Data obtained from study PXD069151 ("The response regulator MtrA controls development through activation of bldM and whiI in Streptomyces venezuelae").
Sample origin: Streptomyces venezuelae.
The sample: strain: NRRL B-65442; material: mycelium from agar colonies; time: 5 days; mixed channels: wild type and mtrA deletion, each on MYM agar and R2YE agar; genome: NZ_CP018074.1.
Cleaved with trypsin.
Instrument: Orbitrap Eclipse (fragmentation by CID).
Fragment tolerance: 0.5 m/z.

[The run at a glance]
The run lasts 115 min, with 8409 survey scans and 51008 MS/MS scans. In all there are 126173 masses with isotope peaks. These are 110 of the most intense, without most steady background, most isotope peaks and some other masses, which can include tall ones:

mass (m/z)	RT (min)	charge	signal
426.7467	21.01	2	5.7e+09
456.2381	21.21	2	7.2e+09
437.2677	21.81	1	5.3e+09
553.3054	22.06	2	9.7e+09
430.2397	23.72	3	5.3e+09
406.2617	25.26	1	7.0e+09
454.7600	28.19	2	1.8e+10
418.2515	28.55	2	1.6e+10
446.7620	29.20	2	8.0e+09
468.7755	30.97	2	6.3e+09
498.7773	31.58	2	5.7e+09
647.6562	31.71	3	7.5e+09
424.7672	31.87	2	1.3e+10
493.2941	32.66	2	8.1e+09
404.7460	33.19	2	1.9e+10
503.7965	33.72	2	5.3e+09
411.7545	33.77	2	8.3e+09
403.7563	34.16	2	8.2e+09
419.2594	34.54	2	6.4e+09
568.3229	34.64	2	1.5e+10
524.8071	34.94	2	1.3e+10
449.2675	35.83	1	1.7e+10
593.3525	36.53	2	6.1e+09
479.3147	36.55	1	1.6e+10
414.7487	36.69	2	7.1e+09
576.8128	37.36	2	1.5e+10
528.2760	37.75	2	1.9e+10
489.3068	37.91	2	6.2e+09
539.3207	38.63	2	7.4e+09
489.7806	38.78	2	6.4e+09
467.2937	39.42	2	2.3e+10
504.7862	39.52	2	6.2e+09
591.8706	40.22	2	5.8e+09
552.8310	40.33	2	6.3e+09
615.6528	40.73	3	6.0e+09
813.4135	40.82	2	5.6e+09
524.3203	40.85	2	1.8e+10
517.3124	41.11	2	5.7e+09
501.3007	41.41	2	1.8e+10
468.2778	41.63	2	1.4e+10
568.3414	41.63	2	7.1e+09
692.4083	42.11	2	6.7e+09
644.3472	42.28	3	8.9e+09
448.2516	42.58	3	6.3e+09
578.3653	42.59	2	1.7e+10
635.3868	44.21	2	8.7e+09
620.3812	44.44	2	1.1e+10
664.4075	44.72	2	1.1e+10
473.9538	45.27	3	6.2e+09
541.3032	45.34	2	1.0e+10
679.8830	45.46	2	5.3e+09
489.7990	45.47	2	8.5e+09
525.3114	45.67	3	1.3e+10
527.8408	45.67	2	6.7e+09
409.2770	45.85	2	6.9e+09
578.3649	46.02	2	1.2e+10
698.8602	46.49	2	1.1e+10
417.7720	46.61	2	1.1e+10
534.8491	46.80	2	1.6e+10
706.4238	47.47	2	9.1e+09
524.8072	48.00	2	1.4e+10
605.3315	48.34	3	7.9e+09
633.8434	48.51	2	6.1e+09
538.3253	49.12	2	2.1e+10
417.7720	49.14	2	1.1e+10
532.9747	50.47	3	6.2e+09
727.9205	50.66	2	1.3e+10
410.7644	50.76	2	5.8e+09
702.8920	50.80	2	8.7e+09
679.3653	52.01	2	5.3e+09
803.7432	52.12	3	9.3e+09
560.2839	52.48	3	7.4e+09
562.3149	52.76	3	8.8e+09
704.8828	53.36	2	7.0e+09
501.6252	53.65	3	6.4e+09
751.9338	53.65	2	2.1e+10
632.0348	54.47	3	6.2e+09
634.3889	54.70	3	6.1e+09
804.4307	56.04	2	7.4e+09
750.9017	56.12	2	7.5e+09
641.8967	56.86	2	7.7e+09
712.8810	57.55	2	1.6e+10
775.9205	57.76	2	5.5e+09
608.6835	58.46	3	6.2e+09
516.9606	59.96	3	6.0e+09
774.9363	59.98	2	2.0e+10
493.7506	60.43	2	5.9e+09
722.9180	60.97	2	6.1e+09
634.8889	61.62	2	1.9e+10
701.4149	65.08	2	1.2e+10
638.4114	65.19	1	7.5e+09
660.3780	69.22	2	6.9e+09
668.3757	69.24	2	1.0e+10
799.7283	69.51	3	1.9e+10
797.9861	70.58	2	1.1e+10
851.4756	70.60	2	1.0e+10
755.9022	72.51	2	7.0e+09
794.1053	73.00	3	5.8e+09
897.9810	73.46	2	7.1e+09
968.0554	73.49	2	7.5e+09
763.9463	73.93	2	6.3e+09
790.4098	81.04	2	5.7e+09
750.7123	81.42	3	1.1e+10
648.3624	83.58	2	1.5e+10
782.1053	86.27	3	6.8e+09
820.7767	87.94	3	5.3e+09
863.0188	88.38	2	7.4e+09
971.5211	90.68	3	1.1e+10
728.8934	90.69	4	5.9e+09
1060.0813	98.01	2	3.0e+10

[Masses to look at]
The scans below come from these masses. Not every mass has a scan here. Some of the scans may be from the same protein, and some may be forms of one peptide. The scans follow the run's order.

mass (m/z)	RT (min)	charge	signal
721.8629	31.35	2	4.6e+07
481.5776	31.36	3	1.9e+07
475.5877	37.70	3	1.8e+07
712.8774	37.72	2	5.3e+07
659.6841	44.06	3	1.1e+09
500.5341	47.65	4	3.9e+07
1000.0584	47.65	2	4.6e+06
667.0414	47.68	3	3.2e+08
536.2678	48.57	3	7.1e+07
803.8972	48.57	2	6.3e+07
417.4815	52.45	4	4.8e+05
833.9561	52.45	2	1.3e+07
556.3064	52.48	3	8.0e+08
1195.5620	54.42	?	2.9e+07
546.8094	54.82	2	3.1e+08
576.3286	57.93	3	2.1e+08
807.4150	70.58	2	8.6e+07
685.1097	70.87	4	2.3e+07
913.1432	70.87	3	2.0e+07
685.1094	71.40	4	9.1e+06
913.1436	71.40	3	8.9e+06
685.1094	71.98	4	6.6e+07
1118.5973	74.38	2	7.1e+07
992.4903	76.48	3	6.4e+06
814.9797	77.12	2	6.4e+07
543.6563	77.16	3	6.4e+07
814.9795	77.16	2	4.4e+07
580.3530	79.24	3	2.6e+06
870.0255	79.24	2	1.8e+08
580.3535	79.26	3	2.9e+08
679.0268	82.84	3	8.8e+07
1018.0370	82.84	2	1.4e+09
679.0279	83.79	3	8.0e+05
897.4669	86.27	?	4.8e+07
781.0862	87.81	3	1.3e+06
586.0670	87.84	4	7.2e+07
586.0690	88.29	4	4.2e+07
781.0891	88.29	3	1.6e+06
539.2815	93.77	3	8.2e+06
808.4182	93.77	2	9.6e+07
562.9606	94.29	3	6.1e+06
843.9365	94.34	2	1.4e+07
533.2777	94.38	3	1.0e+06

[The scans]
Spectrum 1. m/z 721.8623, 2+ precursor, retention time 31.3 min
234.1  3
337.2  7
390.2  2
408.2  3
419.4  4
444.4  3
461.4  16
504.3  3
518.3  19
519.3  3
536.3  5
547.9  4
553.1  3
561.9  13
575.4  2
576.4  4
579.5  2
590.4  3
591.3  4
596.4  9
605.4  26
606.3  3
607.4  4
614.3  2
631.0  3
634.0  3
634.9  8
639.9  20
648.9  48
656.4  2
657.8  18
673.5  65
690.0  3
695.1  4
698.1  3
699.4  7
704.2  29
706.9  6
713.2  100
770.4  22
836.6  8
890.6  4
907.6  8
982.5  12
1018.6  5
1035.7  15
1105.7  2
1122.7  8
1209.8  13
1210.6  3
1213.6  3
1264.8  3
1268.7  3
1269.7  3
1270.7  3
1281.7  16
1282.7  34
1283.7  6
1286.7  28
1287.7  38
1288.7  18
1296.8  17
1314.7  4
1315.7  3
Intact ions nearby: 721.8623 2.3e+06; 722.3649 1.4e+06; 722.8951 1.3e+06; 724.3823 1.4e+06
Assigned peaks: 234.1 (y2 +SQ), 408.2 (y4 +SS), 536.3 (y5 +Q), 607.4 (y6 +A), 770.4 (y7 +Y), 982.5 (y9 +PD), 461.4 (b1 +(+304.21)-R), 673.5 (b3 +PD), 836.6 (b4 +Y), 907.6 (b5 +A), 1035.7 (b6 +Q), 1122.7 (b7 +S), 561.9 (b7++), 1209.8 (b8 +S), 605.4 (b8++), 1296.8 (b9 +S), 648.9 (b9++), 390.2 (y4-H2O), 590.4 (y6-NH3), 656.4 (b3-NH3), 890.6 (b5-NH3), 1018.6 (b6-NH3), 1105.7 (b7-NH3), 639.9 (b9-H2O++), 1268.7 (a9), 518.3 (y5-H2O or b6++), 713.2 (precursor-H2O++), 1210.6 (b8 13C)
Hits:
#1 (+304.21)-RPDYAQSSSQ - 0.99

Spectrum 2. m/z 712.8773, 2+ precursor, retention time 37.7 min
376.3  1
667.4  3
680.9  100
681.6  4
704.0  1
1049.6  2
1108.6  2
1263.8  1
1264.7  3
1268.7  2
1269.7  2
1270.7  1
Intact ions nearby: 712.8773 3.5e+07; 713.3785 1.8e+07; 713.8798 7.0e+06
Assigned peaks: 376.3 (b1 +(+304.21)-A), 667.4 (b4 +SM(+15.99)G), 1108.6 (b9)
Hits:
#1 (+304.21)-ASM(+15.99)GAAAVEAAR - 0.85

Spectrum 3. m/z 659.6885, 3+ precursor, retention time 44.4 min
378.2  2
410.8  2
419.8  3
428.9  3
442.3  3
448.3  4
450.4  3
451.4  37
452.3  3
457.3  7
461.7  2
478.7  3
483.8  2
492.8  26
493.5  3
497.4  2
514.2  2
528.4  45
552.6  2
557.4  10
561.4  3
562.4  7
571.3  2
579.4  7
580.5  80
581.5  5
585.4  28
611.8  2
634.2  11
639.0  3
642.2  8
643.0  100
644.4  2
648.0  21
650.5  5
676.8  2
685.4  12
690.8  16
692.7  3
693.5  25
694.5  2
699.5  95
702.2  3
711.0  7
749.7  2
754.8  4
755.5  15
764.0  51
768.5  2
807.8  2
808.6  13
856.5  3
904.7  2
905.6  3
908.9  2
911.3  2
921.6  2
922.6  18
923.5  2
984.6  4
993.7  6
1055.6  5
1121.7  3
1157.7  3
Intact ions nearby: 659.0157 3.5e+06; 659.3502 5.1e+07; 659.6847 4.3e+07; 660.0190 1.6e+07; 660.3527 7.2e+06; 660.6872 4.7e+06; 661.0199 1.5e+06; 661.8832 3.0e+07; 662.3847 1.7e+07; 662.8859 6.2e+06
Assigned peaks: 451.4 (y1 +K(+304.21)), 580.5 (y2 +E), 693.5 (y3 +I), 808.6 (y4 +D), 922.6 (y5 +N), 993.7 (y6 +A), 1121.7 (y8 +GA), 561.4 (y8++), 611.8 (y9++ +T), 711.0 (y11++ +PT), 768.5 (y12++ +D), 442.3 (b1 +(+304.21)-H), 557.4 (b2 +D), 856.5 (b5 +PTT), 428.9 (b5++), 457.3 (b6++ +G), 984.6 (b7 +A), 492.8 (b7++), 1055.6 (b8 +A), 528.4 (b8++), 585.4 (b9++ +N), 643.0 (b10++ +D), 699.5 (b11++ +I), 764.0 (b12++ +E), 562.4 (y2-H2O), 905.6 (y5-NH3), 634.2 (b10-H2O++ or b10-NH3++), 690.8 (b11-H2O++ or b11-NH3++), 452.3 (y1 13C), 581.5 (y2 13C), 694.5 (y3 13C), 923.5 (y5 13C)
Hits:
#1 (+304.21)-HDPTTGAANDIEK(+304.21) - 0.99

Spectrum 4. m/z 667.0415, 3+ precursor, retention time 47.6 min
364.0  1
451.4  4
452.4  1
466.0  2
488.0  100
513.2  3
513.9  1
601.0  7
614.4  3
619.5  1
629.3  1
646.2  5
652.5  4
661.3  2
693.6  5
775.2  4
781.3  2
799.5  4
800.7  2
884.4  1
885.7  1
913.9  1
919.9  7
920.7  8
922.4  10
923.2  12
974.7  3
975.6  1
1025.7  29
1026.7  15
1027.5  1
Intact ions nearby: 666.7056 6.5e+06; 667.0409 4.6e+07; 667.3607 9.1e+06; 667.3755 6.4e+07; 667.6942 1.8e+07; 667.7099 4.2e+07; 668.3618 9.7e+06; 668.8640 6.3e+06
Assigned peaks: 451.4 (y1 +K(+304.21)), 614.4 (y2 +Y), 799.5 (y4 +GQ), 1025.7 (y6 +PE), 974.7 (b6), 488.0 (b6++), 601.0 (b8++ +PE), 693.6 (b10++ +GQ), 775.2 (b11++ +Y), 452.4 (y1 13C), 800.7 (y4 13C), 975.6 (b6 13C), 1026.7 (y6 13C)
Hits:
#1 (+304.21)-RVTTPDPEGQYK(+304.21) - 0.99

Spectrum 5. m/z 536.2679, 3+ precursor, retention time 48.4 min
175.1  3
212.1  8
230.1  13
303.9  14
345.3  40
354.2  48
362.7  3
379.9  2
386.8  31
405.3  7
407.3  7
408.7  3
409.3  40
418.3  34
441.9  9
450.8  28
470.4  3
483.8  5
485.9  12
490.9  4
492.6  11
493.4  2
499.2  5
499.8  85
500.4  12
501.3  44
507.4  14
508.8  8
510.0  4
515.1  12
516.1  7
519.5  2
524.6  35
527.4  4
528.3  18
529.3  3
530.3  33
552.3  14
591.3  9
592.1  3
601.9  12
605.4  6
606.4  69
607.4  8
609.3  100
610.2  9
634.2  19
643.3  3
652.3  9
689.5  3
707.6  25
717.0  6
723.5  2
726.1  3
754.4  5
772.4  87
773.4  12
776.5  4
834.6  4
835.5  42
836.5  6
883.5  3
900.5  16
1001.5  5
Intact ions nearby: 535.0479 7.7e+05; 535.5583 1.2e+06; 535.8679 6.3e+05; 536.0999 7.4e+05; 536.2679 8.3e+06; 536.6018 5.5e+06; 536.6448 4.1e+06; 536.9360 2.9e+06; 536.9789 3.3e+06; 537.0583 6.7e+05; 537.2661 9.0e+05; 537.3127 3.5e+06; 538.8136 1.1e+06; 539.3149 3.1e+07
Assigned peaks: 175.1 (y1 +R), 405.3 (y3 +TE), 552.3 (y4 +M(+15.99)), 609.3 (y5 +G), 772.4 (y6 +Y), 386.8 (y6++), 900.5 (y7 +Q), 450.8 (y7++), 1001.5 (y8 +T), 501.3 (y8++), 507.4 (b2 +(+304.21)-AM), 606.4 (b3 +V), 303.9 (b3++), 707.6 (b4 +T), 835.5 (b5 +Q), 418.3 (b5++), 499.8 (b6++ +Y), 528.3 (b7++ +G), 601.9 (b8++ +M(+15.99)), 652.3 (b9++ +T), 717.0 (b10++ +E), 591.3 (y5-H2O), 883.5 (y7-NH3), 441.9 (y7-H2O++), 689.5 (b4-H2O), 409.3 (b5-H2O++), 490.9 (b6-H2O++), 530.3 (precursor-H2O+++), 592.1 (y5-H2O 13C), 610.2 (y5 13C), 773.4 (y6 13C), 836.5 (b5 13C)
Hits:
#1 (+304.21)-AMVTQYGM(+15.99)TER - 0.99

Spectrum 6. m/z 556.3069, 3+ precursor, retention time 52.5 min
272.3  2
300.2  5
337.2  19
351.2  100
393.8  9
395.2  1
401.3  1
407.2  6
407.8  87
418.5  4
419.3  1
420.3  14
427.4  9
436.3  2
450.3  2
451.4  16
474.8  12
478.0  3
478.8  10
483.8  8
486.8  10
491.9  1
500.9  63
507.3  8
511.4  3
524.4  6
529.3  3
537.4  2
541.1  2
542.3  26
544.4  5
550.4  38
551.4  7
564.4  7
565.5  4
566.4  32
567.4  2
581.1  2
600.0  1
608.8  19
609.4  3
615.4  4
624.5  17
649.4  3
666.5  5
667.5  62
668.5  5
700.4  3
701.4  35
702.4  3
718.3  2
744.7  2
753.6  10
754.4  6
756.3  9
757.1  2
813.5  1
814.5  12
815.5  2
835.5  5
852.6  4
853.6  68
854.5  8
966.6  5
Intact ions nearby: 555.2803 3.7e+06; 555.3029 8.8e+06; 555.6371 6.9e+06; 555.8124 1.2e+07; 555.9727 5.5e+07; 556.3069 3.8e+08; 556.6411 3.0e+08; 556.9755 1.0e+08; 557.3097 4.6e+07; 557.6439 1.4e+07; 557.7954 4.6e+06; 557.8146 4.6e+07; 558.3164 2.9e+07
Assigned peaks: 451.4 (y1 +K(+304.21)), 566.4 (y2 +D), 667.5 (y3 +T), 853.6 (y4 +W), 427.4 (y4++), 966.6 (y5 +I), 483.8 (y5++), 624.5 (y8++ +SGH), 420.3 (b1 +(+304.21)-D), 507.3 (b2 +S), 564.4 (b3 +G), 701.4 (b4 +H), 351.2 (b4++), 814.5 (b5 +I), 407.8 (b5++), 500.9 (b6++ +W), 608.8 (b8++ +TD), 649.4 (y3-H2O), 835.5 (y4-H2O), 474.8 (y5-H2O++), 615.4 (y8-H2O++), 542.3 (b7-H2O++), 550.4 (precursor-H2O+++), 567.4 (y2 13C), 668.5 (y3 13C), 702.4 (b4 13C), 815.5 (b5 13C), 854.5 (y4 13C)
Hits:
#1 (+304.21)-DSGHIWTDK(+304.21) - 0.99

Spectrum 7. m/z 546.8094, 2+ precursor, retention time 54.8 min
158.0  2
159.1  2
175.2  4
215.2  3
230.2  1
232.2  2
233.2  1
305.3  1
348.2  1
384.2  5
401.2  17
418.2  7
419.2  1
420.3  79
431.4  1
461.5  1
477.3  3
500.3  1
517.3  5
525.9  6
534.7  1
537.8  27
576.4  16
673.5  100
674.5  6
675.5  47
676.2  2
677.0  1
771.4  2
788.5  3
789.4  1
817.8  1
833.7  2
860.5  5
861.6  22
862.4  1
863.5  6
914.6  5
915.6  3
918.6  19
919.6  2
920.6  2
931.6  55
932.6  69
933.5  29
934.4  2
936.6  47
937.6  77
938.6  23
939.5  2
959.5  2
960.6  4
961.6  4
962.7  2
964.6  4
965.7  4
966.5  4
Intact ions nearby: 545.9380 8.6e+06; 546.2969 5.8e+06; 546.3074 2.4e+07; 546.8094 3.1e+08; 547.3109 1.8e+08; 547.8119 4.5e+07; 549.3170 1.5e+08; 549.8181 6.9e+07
Assigned peaks: 175.2 (y1 +R), 232.2 (y2 +G), 418.2 (y3 +W), 517.3 (y4 +V), 673.5 (y6 +GV), 420.3 (b1 +(+304.21)-D), 477.3 (b2 +G), 576.4 (b3 +V), 675.5 (b4 +V), 861.6 (b5 +W), 918.6 (b6 +G), 215.2 (y2-NH3), 401.2 (y3-NH3), 537.8 (precursor-H2O++), 419.2 (y3 13C), 674.5 (y6 13C), 862.4 (b5 13C), 919.6 (b6 13C)
Hits:
#1 (+304.21)-DGVVWGR - 0.99

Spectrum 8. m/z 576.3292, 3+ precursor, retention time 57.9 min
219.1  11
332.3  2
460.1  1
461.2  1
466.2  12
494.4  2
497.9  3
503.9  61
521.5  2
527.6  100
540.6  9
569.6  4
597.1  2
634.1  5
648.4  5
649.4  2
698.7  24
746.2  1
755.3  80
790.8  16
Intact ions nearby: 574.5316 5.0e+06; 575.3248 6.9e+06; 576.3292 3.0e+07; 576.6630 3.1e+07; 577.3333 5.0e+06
Assigned peaks: 219.1 (y2 +AE), 332.3 (y3 +I), 461.2 (y4 +E), 540.6 (y7++ +GK(+304.21)E), 648.4 (b3 +(+304.21)-ETL), 569.6 (b5++ +GK(+304.21)), 634.1 (b6++ +E), 698.7 (b7++ +E), 755.3 (b8++ +I), 790.8 (b9++ +A), 649.4 (b3 13C)
Hits:
#1 (+304.21)-ETLGK(+304.21)EEIAE - 0.99

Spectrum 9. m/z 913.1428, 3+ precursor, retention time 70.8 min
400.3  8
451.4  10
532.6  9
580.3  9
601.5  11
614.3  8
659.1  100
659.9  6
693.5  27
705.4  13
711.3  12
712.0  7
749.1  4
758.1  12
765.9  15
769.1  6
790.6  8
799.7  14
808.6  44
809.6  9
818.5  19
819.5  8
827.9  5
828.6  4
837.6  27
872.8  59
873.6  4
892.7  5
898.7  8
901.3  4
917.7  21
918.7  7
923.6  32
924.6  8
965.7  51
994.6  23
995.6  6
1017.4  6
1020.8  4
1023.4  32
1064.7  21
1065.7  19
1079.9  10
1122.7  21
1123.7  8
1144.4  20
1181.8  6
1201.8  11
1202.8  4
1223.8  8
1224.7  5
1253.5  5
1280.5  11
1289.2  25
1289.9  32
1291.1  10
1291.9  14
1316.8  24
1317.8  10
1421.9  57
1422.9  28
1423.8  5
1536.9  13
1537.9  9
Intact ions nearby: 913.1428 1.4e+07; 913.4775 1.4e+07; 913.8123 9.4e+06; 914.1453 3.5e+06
Against scan 3, this peptide measures about 760.36 Da heavier. Shared peaks include that scan's y1, y2, y3, y4 and y11++. Moved by the same mass, divided by the ion's charge: scan 3's b7++ to 872.8 (b14++ here), b9++ to 965.7 (b16++ here), b10++ to 1023.4 (b17++ here), b11++ to 1079.9 (b18++ here), b12++ to 1144.4 (b19++ here).
Assigned peaks: 451.4 (y1 +K(+304.21)), 580.3 (y2 +E), 693.5 (y3 +I), 808.6 (y4 +D), 923.6 (y5 +N(+0.98)), 994.6 (y6 +A), 1065.7 (y7 +A), 1122.7 (y8 +G), 1223.8 (y9 +T), 1421.9 (y11 +PT), 711.3 (y11++), 1536.9 (y12 +D), 769.1 (y12++), 1017.4 (y16++), 1181.8 (y19++ +AEE), 705.4 (b4), 818.5 (b5 +L), 917.7 (b6 +V), 1064.7 (b7 +F), 1201.8 (b8 +H), 601.5 (b8++), 1316.8 (b9 +D), 659.1 (b9++), 758.1 (b11++ +PT), 872.8 (b14++ +TGA), 965.7 (b16++ +AN(+0.98)), 1023.4 (b17++ +D), 1079.9 (b18++ +I), 1144.4 (b19++ +E), 749.1 (b11-H2O++), 799.7 (b12-H2O++), 790.6 (y4-H2O or a5), 809.6 (y4 13C), 819.5 (b5 13C), 918.7 (b6 13C), 924.6 (y5 13C), 995.6 (y6 13C), 1123.7 (y8 13C), 1202.8 (b8 13C), 1224.7 (y9 13C), 1317.8 (b9 13C), 1422.9 (y11 13C), 1537.9 (y12 13C)
Hits:
#1 (+304.21)-AAEELVFHDPTTGAAN(+0.98)DIEK(+304.21) - 0.98

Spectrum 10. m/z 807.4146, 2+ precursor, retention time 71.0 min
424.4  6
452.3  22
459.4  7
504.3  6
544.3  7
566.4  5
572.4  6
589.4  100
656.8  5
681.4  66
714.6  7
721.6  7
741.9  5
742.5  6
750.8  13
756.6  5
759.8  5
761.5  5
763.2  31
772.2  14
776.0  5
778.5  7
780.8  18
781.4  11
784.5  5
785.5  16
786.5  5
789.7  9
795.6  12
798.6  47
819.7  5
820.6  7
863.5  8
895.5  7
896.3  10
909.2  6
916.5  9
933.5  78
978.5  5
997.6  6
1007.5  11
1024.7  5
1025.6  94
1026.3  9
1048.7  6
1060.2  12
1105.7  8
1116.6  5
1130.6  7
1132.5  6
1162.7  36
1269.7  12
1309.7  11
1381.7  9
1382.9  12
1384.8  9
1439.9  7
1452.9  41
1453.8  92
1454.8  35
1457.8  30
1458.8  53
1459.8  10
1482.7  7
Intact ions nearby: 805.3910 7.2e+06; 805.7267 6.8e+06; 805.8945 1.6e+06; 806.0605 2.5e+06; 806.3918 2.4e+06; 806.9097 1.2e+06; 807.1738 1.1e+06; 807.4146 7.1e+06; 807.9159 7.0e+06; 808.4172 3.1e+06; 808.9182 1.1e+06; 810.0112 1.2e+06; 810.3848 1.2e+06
Assigned peaks: 589.4 (y5), 933.5 (y8 +NTE), 1048.7 (y9 +D), 1105.7 (y10 +G), 1162.7 (y11 +G), 452.3 (b1 +(+304.21)-F), 566.4 (b3 +GG), 681.4 (b4 +D), 795.6 (b5 +N), 1025.6 (b7 +TE), 1269.7 (b9 +PF), 1382.9 (b10 +L), 1439.9 (b11 +G), 572.4 (y5-NH3), 916.5 (y8-NH3), 544.3 (y10-H2O++), 778.5 (b5-NH3), 1007.5 (b7-H2O), 424.4 (a1), 997.6 (a7), 798.6 (precursor-H2O++)
Hits:
#1 (+304.21)-FGGDNTEPFLGR - 0.99

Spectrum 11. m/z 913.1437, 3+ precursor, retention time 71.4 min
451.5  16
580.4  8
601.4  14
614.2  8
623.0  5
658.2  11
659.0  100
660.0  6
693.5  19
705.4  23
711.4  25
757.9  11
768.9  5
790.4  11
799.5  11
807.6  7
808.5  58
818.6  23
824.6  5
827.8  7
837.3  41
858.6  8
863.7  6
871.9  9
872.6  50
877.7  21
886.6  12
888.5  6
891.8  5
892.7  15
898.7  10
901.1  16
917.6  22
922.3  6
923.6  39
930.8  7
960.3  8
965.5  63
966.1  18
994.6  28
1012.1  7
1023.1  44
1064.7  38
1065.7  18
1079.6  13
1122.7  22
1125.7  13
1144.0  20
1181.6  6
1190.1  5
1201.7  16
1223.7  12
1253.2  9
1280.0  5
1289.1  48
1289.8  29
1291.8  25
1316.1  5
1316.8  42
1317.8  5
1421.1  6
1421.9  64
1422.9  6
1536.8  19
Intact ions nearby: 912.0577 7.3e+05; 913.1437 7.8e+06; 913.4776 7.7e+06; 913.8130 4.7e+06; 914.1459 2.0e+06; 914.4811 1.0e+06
The same precursor as scan 9. Recurring here: scan 9's y7, y8, y9, y11, y11++, y12, y12++ and y19++.
Assigned peaks: 451.5 (y1 +K(+304.21)), 580.4 (y2 +E), 693.5 (y3 +I), 808.5 (y4 +D), 923.6 (y5 +N(+0.98)), 994.6 (y6 +A), 1065.7 (y7 +A), 1122.7 (y8 +G), 1223.7 (y9 +T), 1421.9 (y11 +PT), 711.4 (y11++), 1536.8 (y12 +D), 768.9 (y12++), 1181.6 (y19++), 705.4 (b4), 818.6 (b5 +L), 917.6 (b6 +V), 1064.7 (b7 +F), 1201.7 (b8 +H), 601.4 (b8++), 1316.8 (b9 +D), 659.0 (b9++), 757.9 (b11++ +PT), 872.6 (b14++ +TGA), 965.5 (b16++ +AN(+0.98)), 1023.1 (b17++ +D), 1079.6 (b18++ +I), 1144.0 (b19++ +E), 799.5 (b12-H2O++), 863.7 (b14-H2O++), 837.3 (b13++ or y13++), 1317.8 (b9 13C), 1422.9 (y11 13C)
Hits:
#1 (+304.21)-AAEELVFHDPTTGAAN(+0.98)DIEK(+304.21) - 0.99

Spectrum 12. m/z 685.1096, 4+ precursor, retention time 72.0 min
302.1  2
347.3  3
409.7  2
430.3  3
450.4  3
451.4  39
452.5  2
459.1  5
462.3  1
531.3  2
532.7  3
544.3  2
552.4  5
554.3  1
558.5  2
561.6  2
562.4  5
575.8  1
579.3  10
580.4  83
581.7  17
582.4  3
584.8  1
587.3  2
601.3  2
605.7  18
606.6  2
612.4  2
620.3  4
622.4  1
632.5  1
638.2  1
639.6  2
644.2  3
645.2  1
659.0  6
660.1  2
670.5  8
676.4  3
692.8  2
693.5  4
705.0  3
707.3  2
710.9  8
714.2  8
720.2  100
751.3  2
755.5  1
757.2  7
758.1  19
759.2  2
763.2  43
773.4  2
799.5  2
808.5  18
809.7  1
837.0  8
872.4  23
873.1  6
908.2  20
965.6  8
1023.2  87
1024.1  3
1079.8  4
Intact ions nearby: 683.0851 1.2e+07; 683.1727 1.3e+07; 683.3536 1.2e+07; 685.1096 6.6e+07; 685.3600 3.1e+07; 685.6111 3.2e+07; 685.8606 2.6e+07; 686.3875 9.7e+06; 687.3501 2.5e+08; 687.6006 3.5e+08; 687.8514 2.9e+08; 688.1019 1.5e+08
The same neutral mass as scan 11, in a different charge state. Shared peaks include scan 11's b11++, b14++, b16++, b17++, b18++, y1, y2 and y3.
Assigned peaks: 451.4 (y1 +K(+304.21)), 580.4 (y2 +E), 693.5 (y3 +I), 347.3 (y3++), 659.0 (b9++), 758.1 (b11++ +PT), 837.0 (b13++ +TG), 872.4 (b14++ +A), 908.2 (b15++ +A), 965.6 (b16++ +N(+0.98)), 1023.2 (b17++ +D), 1079.8 (b18++ +I), 808.5 (y4 or b12++), 452.5 (y1 13C)
Hits:
#1 (+304.21)-AAEELVFHDPTTGAAN(+0.98)DIEK(+304.21) - 0.95

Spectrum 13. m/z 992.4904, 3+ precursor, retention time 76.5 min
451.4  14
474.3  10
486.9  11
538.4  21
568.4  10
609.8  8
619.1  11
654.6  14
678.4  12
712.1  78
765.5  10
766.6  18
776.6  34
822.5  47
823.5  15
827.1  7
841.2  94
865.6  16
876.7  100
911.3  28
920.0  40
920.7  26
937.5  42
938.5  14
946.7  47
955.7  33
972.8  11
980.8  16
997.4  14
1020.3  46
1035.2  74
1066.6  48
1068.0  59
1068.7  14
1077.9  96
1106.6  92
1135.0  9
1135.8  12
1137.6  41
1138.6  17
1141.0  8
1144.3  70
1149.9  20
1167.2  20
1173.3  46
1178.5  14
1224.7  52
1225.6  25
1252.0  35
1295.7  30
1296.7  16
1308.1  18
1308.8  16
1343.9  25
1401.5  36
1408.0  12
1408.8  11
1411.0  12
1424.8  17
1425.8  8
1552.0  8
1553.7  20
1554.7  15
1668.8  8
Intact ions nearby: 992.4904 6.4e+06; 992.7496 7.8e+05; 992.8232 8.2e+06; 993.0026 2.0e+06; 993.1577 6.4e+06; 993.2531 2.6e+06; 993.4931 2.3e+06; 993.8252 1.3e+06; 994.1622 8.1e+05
Assigned peaks: 474.3 (y4), 678.4 (y6 +GF), 765.5 (y7 +S), 822.5 (y8 +G), 937.5 (y9 +D), 1066.6 (y10 +E), 1137.6 (y11 +A), 1224.7 (y12 +S), 1295.7 (y13 +A), 1424.8 (y14 +E), 1553.7 (y15 +E), 1668.8 (y16 +D), 1144.3 (y22++), 451.4 (b5++), 972.8 (b6 +A), 486.9 (b6++), 1135.8 (b7 +Y), 568.4 (b7++), 619.1 (b8++ +T), 654.6 (b9++ +A), 712.1 (b10++ +D), 1552.0 (b11 +E), 776.6 (b11++), 841.2 (b12++ +E), 876.7 (b13++ +A), 920.0 (b14++ +S), 955.7 (b15++ +A), 1020.3 (b16++ +E), 1077.9 (b17++ +D), 1149.9 (b19++ +GS), 1178.5 (b20++ +G), 1252.0 (b21++ +F), 1308.1 (b22++ +L), 1343.9 (b23++ +A), 1401.5 (b24++ +D), 911.3 (b14-H2O++), 946.7 (b15-H2O++), 1068.7 (b17-H2O++), 823.5 (y8 13C), 938.5 (y9 13C), 1138.6 (y11 13C), 1225.6 (y12 13C), 1296.7 (y13 13C), 1425.8 (y14 13C), 1554.7 (y15 13C)
Hits:
#1 (+304.21)-RDIVLAYTADEEASAEDGSGFLADR - 0.99

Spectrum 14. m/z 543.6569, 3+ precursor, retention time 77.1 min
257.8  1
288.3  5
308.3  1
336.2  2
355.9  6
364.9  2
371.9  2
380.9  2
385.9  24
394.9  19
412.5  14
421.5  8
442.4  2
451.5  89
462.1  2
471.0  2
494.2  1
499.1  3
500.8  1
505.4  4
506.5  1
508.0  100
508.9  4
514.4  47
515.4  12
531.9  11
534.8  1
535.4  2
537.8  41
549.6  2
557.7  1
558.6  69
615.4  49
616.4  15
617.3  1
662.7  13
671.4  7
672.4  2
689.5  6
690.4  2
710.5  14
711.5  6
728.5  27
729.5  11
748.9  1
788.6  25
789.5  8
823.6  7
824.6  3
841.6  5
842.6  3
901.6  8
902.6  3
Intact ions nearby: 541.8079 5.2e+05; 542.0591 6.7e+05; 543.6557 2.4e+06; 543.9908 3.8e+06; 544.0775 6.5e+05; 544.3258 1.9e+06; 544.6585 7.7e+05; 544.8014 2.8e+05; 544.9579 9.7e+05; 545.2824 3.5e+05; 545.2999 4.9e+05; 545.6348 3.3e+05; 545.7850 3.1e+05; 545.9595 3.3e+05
Assigned peaks: 288.3 (y2 +IR), 514.4 (y4 +PE), 615.4 (y5 +T), 728.5 (y6 +L), 364.9 (y6++), 841.6 (y7 +L), 421.5 (y7++), 505.4 (b2 +(+304.21)-EA), 689.5 (b4 +PS), 788.6 (b5 +V), 394.9 (b5++), 901.6 (b6 +L), 451.5 (b6++), 508.0 (b7++ +L), 558.6 (b8++ +T), 710.5 (y6-H2O), 355.9 (y6-H2O++), 823.6 (y7-H2O), 412.5 (y7-H2O++), 442.4 (b6-H2O++), 662.7 (b10-H2O++), 537.8 (precursor-H2O+++), 506.5 (b2 13C), 515.4 (y4 13C), 616.4 (y5 13C), 690.4 (b4 13C), 729.5 (y6 13C), 789.5 (b5 13C), 824.6 (y7-H2O 13C), 842.6 (y7 13C), 902.6 (b6 13C)
Hits:
#1 (+304.21)-EAPSVLLTPEIR - 0.99

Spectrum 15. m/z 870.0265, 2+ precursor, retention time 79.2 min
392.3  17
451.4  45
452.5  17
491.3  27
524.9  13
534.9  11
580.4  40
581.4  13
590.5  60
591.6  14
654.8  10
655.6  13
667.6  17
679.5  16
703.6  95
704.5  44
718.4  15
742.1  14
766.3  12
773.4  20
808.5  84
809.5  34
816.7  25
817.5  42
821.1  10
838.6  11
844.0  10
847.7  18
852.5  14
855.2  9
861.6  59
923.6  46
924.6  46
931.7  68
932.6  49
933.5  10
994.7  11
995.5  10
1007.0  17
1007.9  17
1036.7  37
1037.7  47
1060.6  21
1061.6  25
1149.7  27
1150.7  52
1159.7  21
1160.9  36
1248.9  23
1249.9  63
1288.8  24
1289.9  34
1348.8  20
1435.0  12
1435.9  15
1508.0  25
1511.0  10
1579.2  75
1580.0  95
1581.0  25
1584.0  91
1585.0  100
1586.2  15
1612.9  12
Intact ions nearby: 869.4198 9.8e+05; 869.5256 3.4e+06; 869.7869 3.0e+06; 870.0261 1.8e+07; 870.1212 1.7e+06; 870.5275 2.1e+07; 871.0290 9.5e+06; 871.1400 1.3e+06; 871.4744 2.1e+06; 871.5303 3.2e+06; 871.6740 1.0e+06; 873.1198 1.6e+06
Assigned peaks: 451.4 (y1 +K(+304.21)), 580.4 (y2 +E), 679.5 (y3 +V), 808.5 (y4 +E), 923.6 (y5 +D), 1036.7 (y6 +L), 1149.7 (y7 +L), 1248.9 (y8 +V), 392.3 (b1 +(+304.21)-S), 491.3 (b2 +V), 590.5 (b3 +V), 703.6 (b4 +L), 816.7 (b5 +L), 931.7 (b6 +D), 1060.6 (b7 +E), 1159.7 (b8 +V), 1288.8 (b9 +E), 452.5 (y1 13C), 581.4 (y2 13C), 591.6 (b3 13C), 704.5 (b4 13C), 809.5 (y4 13C), 932.6 (b6 13C)
Hits:
#1 (+304.21)-SVVLLDEVEK(+304.21) - 0.99

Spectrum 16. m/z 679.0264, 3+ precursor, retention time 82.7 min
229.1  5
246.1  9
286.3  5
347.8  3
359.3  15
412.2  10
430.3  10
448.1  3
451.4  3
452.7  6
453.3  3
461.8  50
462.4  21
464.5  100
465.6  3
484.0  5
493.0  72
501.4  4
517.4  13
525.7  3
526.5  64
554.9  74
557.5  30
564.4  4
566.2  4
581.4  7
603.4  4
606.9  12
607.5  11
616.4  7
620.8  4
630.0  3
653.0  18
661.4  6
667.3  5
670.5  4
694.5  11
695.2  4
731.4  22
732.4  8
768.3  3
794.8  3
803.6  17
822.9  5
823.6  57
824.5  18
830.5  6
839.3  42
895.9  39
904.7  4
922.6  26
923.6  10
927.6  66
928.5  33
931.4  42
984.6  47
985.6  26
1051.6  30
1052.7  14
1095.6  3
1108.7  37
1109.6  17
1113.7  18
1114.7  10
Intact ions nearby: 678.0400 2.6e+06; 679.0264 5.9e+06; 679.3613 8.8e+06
Assigned peaks: 246.1 (y2 +AR), 359.3 (y3 +L), 430.3 (y4 +A), 501.4 (y5 +A), 616.4 (y6 +D), 731.4 (y7 +D), 830.5 (y8 +V), 927.6 (y9 +P), 464.5 (y9++), 984.6 (y10 +G), 493.0 (y10++), 1113.7 (y11 +E), 557.5 (y11++), 606.9 (y12++ +V), 581.4 (b2 +(+304.21)-FE), 694.5 (b3 +L), 823.6 (b4 +E), 922.6 (b5 +V), 1051.6 (b6 +E), 526.5 (b6++), 1108.7 (b7 +G), 554.9 (b7++), 603.4 (b8++ +P), 653.0 (b9++ +V), 803.6 (b12++ +DDA), 839.3 (b13++ +A), 895.9 (b14++ +L), 931.4 (b15++ +A), 229.1 (y2-NH3), 1095.6 (y11-H2O), 732.4 (y7 13C), 824.5 (b4 13C), 923.6 (b5 13C), 928.5 (y9 13C), 985.6 (y10 13C), 1052.7 (b6 13C), 1109.6 (b7 13C), 1114.7 (y11 13C)
Hits:
#1 (+304.21)-FELEVEGPVDDAALAR - 0.99

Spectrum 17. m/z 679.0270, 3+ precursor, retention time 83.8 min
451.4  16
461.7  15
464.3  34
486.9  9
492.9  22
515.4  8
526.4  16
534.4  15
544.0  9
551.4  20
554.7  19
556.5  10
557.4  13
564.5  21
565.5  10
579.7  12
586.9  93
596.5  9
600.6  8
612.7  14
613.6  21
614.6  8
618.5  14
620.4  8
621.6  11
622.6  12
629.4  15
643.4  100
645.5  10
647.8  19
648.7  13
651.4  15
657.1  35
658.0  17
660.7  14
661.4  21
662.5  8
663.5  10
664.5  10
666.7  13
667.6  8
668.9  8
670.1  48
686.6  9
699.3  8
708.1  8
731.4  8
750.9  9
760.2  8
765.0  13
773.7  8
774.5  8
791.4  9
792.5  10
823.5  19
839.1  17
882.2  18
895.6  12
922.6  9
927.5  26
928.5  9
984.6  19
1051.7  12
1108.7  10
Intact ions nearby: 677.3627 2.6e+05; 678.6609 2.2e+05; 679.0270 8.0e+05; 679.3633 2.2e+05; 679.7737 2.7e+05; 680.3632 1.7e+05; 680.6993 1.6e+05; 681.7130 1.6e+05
The same precursor as scan 16. Recurring here: that scan's b13++, b14++, y7, y9, y9++, y10, y10++ and y11++.
Assigned peaks: 731.4 (y7), 927.5 (y9 +PV), 464.3 (y9++), 984.6 (y10 +G), 492.9 (y10++), 557.4 (y11++ +E), 792.5 (y15++), 823.5 (b4), 922.6 (b5 +V), 1051.7 (b6 +E), 1108.7 (b7 +G), 839.1 (b13++), 895.6 (b14++ +L), 928.5 (y9 13C)
Hits:
#1 (+304.21)-FELEVEGPVDDAALAR - 0.90

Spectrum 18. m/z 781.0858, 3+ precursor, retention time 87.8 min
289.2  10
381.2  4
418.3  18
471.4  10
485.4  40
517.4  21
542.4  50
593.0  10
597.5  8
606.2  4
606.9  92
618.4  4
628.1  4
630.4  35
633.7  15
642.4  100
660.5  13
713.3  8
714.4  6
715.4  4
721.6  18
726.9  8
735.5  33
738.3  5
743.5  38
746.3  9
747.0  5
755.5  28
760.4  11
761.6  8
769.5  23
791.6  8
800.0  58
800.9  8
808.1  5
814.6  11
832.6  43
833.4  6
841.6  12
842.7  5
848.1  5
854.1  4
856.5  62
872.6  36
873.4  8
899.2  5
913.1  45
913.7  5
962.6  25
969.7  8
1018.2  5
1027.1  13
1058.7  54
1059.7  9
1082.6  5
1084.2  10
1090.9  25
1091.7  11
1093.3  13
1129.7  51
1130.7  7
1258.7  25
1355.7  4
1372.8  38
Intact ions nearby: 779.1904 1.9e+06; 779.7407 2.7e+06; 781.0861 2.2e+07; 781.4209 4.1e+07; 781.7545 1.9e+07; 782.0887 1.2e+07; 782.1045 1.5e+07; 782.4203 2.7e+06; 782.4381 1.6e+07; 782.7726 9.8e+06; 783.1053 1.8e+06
Assigned peaks: 289.2 (y2 +NR), 418.3 (y3 +E), 517.4 (y4 +V), 630.4 (y5 +L), 743.5 (y6 +I), 872.6 (y7 +E), 1058.7 (y8 +W), 1129.7 (y9 +A), 1258.7 (y10 +E), 1372.8 (y11 +N), 755.5 (y12++ +H), 841.6 (y14++ +TA), 660.5 (b3 +(+304.21)-LIE), 832.6 (b5 +TA), 969.7 (b6 +H), 485.4 (b6++), 542.4 (b7++ +N), 606.9 (b8++ +E), 735.5 (b10++ +AW), 800.0 (b11++ +E), 856.5 (b12++ +I), 913.1 (b13++ +L), 1027.1 (b15++ +VE), 1084.2 (b16++ +N), 1355.7 (y11-NH3), 814.6 (b5-H2O), 633.7 (b9-H2O++), 1018.2 (b15-H2O++), 642.4 (b9++ or y16+++), 962.6 (b14++ or y16++), 833.4 (b5 13C), 873.4 (y7 13C), 1059.7 (y8 13C), 1130.7 (y9 13C)
Hits:
#1 (+304.21)-LIETAHNEAWEILVENR - 0.99

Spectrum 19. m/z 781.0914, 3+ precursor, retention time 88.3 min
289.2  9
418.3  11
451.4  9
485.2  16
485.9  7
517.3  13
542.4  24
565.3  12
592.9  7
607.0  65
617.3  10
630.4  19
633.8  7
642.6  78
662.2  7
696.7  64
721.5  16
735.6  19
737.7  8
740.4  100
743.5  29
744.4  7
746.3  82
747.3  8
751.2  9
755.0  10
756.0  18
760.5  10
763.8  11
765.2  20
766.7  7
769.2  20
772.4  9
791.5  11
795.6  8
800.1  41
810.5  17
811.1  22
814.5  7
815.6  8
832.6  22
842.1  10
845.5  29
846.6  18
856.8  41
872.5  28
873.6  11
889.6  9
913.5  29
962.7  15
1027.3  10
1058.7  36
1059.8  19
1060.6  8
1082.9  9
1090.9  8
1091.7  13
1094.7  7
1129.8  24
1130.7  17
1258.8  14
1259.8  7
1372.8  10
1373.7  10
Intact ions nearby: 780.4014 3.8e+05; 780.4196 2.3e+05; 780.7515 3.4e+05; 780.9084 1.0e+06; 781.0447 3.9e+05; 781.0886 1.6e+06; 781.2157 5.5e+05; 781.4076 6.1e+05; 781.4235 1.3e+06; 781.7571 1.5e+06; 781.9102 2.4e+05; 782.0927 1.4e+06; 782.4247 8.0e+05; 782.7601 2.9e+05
The same precursor as scan 18 and at about the same time. The peaks in common include scan 18's y3, y4, y6, y7, y8, y9, y10 and y11.
Assigned peaks: 289.2 (y2 +NR), 418.3 (y3 +E), 517.3 (y4 +V), 743.5 (y6 +IL), 872.5 (y7 +E), 1058.7 (y8 +W), 1129.8 (y9 +A), 565.3 (y9++), 1258.8 (y10 +E), 1372.8 (y11 +N), 832.6 (b5), 542.4 (b7++ +HN), 607.0 (b8++ +E), 642.6 (b9++ +A), 735.6 (b10++ +W), 800.1 (b11++ +E), 856.8 (b12++ +I), 1027.3 (b15++ +LVE), 814.5 (b5-H2O), 962.7 (y16++ or b14++), 744.4 (y6 13C), 873.6 (y7 13C), 1059.8 (y8 13C), 1130.7 (y9 13C), 1259.8 (y10 13C), 1373.7 (y11 13C)
Hits:
#1 (+304.21)-LIETAHNEAWEILVENR - 0.90

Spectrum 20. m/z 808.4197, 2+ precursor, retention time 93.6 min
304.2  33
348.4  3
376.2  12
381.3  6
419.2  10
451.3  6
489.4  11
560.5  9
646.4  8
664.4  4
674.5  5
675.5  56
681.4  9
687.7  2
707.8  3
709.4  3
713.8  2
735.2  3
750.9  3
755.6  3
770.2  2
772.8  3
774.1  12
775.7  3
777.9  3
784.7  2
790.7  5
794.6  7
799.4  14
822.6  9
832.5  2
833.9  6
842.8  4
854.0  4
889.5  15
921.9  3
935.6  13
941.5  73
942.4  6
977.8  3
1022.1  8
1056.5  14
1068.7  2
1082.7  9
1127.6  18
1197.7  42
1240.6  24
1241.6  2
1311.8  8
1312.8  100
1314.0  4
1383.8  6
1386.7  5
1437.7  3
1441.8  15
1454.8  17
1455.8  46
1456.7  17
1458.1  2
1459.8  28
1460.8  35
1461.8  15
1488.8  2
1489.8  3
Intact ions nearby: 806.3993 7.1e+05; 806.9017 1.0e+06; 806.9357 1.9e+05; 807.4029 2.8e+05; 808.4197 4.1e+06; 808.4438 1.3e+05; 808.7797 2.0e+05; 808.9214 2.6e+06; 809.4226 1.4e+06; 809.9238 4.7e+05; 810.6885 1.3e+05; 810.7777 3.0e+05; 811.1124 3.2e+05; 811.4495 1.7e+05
Assigned peaks: 304.2 (y2 +ER), 419.2 (y3 +D), 681.4 (y5 +FD), 941.5 (y7 +FL), 1056.5 (y8 +D), 1127.6 (y9 +A), 1240.6 (y10 +L), 376.2 (b1 +(+304.21)-A), 489.4 (b2 +L), 560.5 (b3 +A), 675.5 (b4 +D), 822.6 (b5 +F), 935.6 (b6 +L), 1082.7 (b7 +F), 1197.7 (b8 +D), 1312.8 (b9 +D), 1441.8 (b10 +E), 664.4 (y5-NH3), 348.4 (a1), 799.4 (precursor-H2O++), 942.4 (y7 13C), 1241.6 (y10 13C), 1314.0 (b9 13C)
Hits:
#1 (+304.21)-ALADFLFDDER - 0.99

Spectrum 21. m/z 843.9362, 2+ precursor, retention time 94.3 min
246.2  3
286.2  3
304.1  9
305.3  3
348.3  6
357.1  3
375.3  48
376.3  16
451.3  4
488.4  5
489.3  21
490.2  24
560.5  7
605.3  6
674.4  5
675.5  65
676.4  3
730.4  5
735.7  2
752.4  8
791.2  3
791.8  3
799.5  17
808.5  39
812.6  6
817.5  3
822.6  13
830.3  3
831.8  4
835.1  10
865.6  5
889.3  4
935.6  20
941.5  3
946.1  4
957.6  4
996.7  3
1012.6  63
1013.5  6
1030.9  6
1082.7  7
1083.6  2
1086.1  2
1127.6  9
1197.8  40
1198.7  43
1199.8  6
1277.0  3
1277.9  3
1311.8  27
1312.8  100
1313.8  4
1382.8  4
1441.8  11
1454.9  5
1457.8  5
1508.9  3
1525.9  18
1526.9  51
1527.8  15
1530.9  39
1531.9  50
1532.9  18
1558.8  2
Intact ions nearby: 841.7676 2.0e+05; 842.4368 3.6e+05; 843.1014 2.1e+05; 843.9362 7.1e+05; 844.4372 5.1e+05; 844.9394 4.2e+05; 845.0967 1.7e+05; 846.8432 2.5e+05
Compared with scan 20, this peptide measures about 71.03 Da heavier. The peaks in common include scan 20's b3, b4, b5, b6, b7, b8, b9 and b10. Moved by the same mass: that scan's y2 to 375.3 (y3 here), y3 to 490.2 (y4 here), y5 to 752.4 (y6 here), y7 to 1012.6 (y8 here), y8 to 1127.6 (y9 here).
Assigned peaks: 246.2 (y2 +RA), 375.3 (y3 +E), 490.2 (y4 +D), 605.3 (y5 +D), 752.4 (y6 +F), 865.6 (y7 +L), 1012.6 (y8 +F), 1127.6 (y9 +D), 1198.7 (y10 +A), 1311.8 (y11 +L), 376.3 (b1 +(+304.21)-A), 489.3 (b2 +L), 560.5 (b3 +A), 675.5 (b4 +D), 822.6 (b5 +F), 935.6 (b6 +L), 1082.7 (b7 +F), 1197.8 (b8 +D), 1312.8 (b9 +D), 1441.8 (b10 +E), 799.5 (b11++ +R), 348.3 (a1), 835.1 (precursor-H2O++), 676.4 (b4 13C), 1013.5 (y8 13C), 1083.6 (b7 13C), 1199.8 (y10 13C), 1313.8 (b9 13C)
Hits:
#1 (+304.21)-ALADFLFDDERA - 0.99

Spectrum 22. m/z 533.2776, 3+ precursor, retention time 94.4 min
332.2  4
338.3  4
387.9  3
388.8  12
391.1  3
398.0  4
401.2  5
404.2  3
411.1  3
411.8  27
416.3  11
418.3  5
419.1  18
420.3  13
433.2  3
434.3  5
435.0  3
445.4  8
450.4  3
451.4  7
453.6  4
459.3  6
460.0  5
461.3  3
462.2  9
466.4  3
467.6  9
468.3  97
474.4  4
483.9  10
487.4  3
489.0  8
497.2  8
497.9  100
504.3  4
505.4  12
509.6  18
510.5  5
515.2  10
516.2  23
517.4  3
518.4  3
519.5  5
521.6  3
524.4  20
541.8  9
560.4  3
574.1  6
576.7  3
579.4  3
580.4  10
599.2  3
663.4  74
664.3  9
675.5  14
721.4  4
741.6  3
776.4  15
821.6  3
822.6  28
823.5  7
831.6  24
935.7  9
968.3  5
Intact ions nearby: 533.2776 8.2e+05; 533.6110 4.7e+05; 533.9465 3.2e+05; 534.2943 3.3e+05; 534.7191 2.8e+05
Assigned peaks: 516.2 (y4), 663.4 (y5 +F), 332.2 (y5++), 776.4 (y6 +L), 388.8 (y6++), 462.2 (y7++ +F), 560.4 (b3 +(+304.21)-ALA), 675.5 (b4 +D), 822.6 (b5 +F), 411.8 (b5++), 935.7 (b6 +L), 468.3 (b6++), 541.8 (b7++ +F), 401.2 (y3-H2O), 664.3 (y5 13C), 823.5 (b5 13C)
Hits:
#1 (+304.21)-ALADFLFD(-18.01)DER - 0.40
#2 (+304.21)-ALADFLFDD(-18.01)ER - 0.25
#3 (+304.21)-ALADFLFDDE(-18.01)R - 0.20
These differ only in where the modification sits.

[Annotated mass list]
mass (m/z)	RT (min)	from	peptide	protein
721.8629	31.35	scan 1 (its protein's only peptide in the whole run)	(+304.21)-RPDYAQSSSQ	DUF881 domain-containing protein (A0A5P2AYZ5) (rests on one peptide)
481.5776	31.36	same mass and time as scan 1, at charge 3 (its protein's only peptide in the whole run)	(+304.21)-RPDYAQSSSQ	DUF881 domain-containing protein (A0A5P2AYZ5) (rests on one peptide)
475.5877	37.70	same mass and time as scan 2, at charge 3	(+304.21)-ASM(+15.99)GAAAVEAAR	Biotin-dependent 3-methylcrotonyl-coenzyme A carboxylase alpha1 subunit (A0A5P2AVA8)
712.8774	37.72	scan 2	(+304.21)-ASM(+15.99)GAAAVEAAR	Biotin-dependent 3-methylcrotonyl-coenzyme A carboxylase alpha1 subunit (A0A5P2AVA8)
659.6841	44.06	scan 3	(+304.21)-HDPTTGAANDIEK(+304.21)	ftsH
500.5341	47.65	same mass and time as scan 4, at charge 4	(+304.21)-RVTTPDPEGQYK(+304.21)	clpB
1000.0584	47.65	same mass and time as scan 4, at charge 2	(+304.21)-RVTTPDPEGQYK(+304.21)	clpB
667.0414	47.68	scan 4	(+304.21)-RVTTPDPEGQYK(+304.21)	clpB
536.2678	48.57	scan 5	(+304.21)-AMVTQYGM(+15.99)TER	ftsH
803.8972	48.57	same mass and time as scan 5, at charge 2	(+304.21)-AMVTQYGM(+15.99)TER	ftsH
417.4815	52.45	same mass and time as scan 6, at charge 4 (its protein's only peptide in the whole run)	(+304.21)-DSGHIWTDK(+304.21)	NAD(P)H-quinone dehydrogenase (A0A5P2BGH0) (rests on one peptide)
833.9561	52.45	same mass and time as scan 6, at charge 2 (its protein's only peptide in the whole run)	(+304.21)-DSGHIWTDK(+304.21)	NAD(P)H-quinone dehydrogenase (A0A5P2BGH0) (rests on one peptide)
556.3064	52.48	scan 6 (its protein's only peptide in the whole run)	(+304.21)-DSGHIWTDK(+304.21)	NAD(P)H-quinone dehydrogenase (A0A5P2BGH0) (rests on one peptide)
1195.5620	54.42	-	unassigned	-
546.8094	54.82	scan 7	(+304.21)-DGVVWGR	Peptidase M20 dimerisation domain-containing protein (A0A5P2AL81)
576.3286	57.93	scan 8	(+304.21)-ETLGK(+304.21)EEIAE	ftsH
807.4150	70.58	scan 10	(+304.21)-FGGDNTEPFLGR	ftsH
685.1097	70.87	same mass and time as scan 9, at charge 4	(+304.21)-AAEELVFHDPTTGAAN(+0.98)DIEK(+304.21)	ftsH
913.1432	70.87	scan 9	(+304.21)-AAEELVFHDPTTGAAN(+0.98)DIEK(+304.21)	ftsH
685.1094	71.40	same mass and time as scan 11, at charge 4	(+304.21)-AAEELVFHDPTTGAAN(+0.98)DIEK(+304.21)	ftsH
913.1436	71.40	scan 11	(+304.21)-AAEELVFHDPTTGAAN(+0.98)DIEK(+304.21)	ftsH
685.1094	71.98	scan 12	(+304.21)-AAEELVFHDPTTGAAN(+0.98)DIEK(+304.21)	ftsH
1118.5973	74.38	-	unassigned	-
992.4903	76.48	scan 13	(+304.21)-RDIVLAYTADEEASAEDGSGFLADR	Peptidase M20 dimerisation domain-containing protein (A0A5P2AL81)
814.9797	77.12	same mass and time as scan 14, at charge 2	(+304.21)-EAPSVLLTPEIR	Biotin-dependent 3-methylcrotonyl-coenzyme A carboxylase alpha1 subunit (A0A5P2AVA8)
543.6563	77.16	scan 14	(+304.21)-EAPSVLLTPEIR	Biotin-dependent 3-methylcrotonyl-coenzyme A carboxylase alpha1 subunit (A0A5P2AVA8)
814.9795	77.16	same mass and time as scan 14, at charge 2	(+304.21)-EAPSVLLTPEIR	Biotin-dependent 3-methylcrotonyl-coenzyme A carboxylase alpha1 subunit (A0A5P2AVA8)
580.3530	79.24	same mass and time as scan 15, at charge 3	(+304.21)-SVVLLDEVEK(+304.21)	clpB
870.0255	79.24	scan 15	(+304.21)-SVVLLDEVEK(+304.21)	clpB
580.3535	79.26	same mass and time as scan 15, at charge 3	(+304.21)-SVVLLDEVEK(+304.21)	clpB
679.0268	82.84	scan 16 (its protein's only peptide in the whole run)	(+304.21)-FELEVEGPVDDAALAR	purS (rests on one peptide)
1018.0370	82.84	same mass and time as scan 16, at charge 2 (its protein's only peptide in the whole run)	(+304.21)-FELEVEGPVDDAALAR	purS (rests on one peptide)
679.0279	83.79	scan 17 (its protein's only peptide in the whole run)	(+304.21)-FELEVEGPVDDAALAR	purS (rests on one peptide)
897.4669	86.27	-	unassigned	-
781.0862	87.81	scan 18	(+304.21)-LIETAHNEAWEILVENR	ftsH
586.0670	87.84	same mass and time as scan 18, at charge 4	(+304.21)-LIETAHNEAWEILVENR	ftsH
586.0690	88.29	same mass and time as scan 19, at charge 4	(+304.21)-LIETAHNEAWEILVENR	ftsH
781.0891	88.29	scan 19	(+304.21)-LIETAHNEAWEILVENR	ftsH
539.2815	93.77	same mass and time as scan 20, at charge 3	(+304.21)-ALADFLFDDER	clpB
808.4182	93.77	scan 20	(+304.21)-ALADFLFDDER	clpB
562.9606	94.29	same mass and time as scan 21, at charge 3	(+304.21)-ALADFLFDDERA	clpB
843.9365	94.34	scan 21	(+304.21)-ALADFLFDDERA	clpB
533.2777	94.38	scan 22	(+304.21)-ALADFLFD(-18.01)DER (site uncertain)	clpB

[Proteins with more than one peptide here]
- Scans 2 and 14: 2 peptides of Biotin-dependent 3-methylcrotonyl-coenzyme A carboxylase alpha1 subunit (DEJ46_25680, A0A5P2AVA8). These scans cover residues 239-262 of its 644 residues.
- Scans 3, 5, 8, 9, 10, 11, 12, 18 and 19: 6 peptides of ATP-dependent zinc metalloprotease FtsH (ftsH, A0A5P2ATU7). These scans cover residues 493-512, 519-529, 535-546, 569-585 and 599-608 of its 672 residues.
- Scans 4, 15, 20, 21 and 22: 4 peptides of Chaperone protein ClpB (clpB, A0A5P2BDA5). These scans cover residues 149-160, 624-635 and 679-688 of its 872 residues.
- Scans 7 and 13: 2 peptides of Peptidase M20 dimerisation domain-containing protein (DEJ46_07460, A0A5P2AL81). These scans cover residues 109-115 and 143-167 of its 444 residues.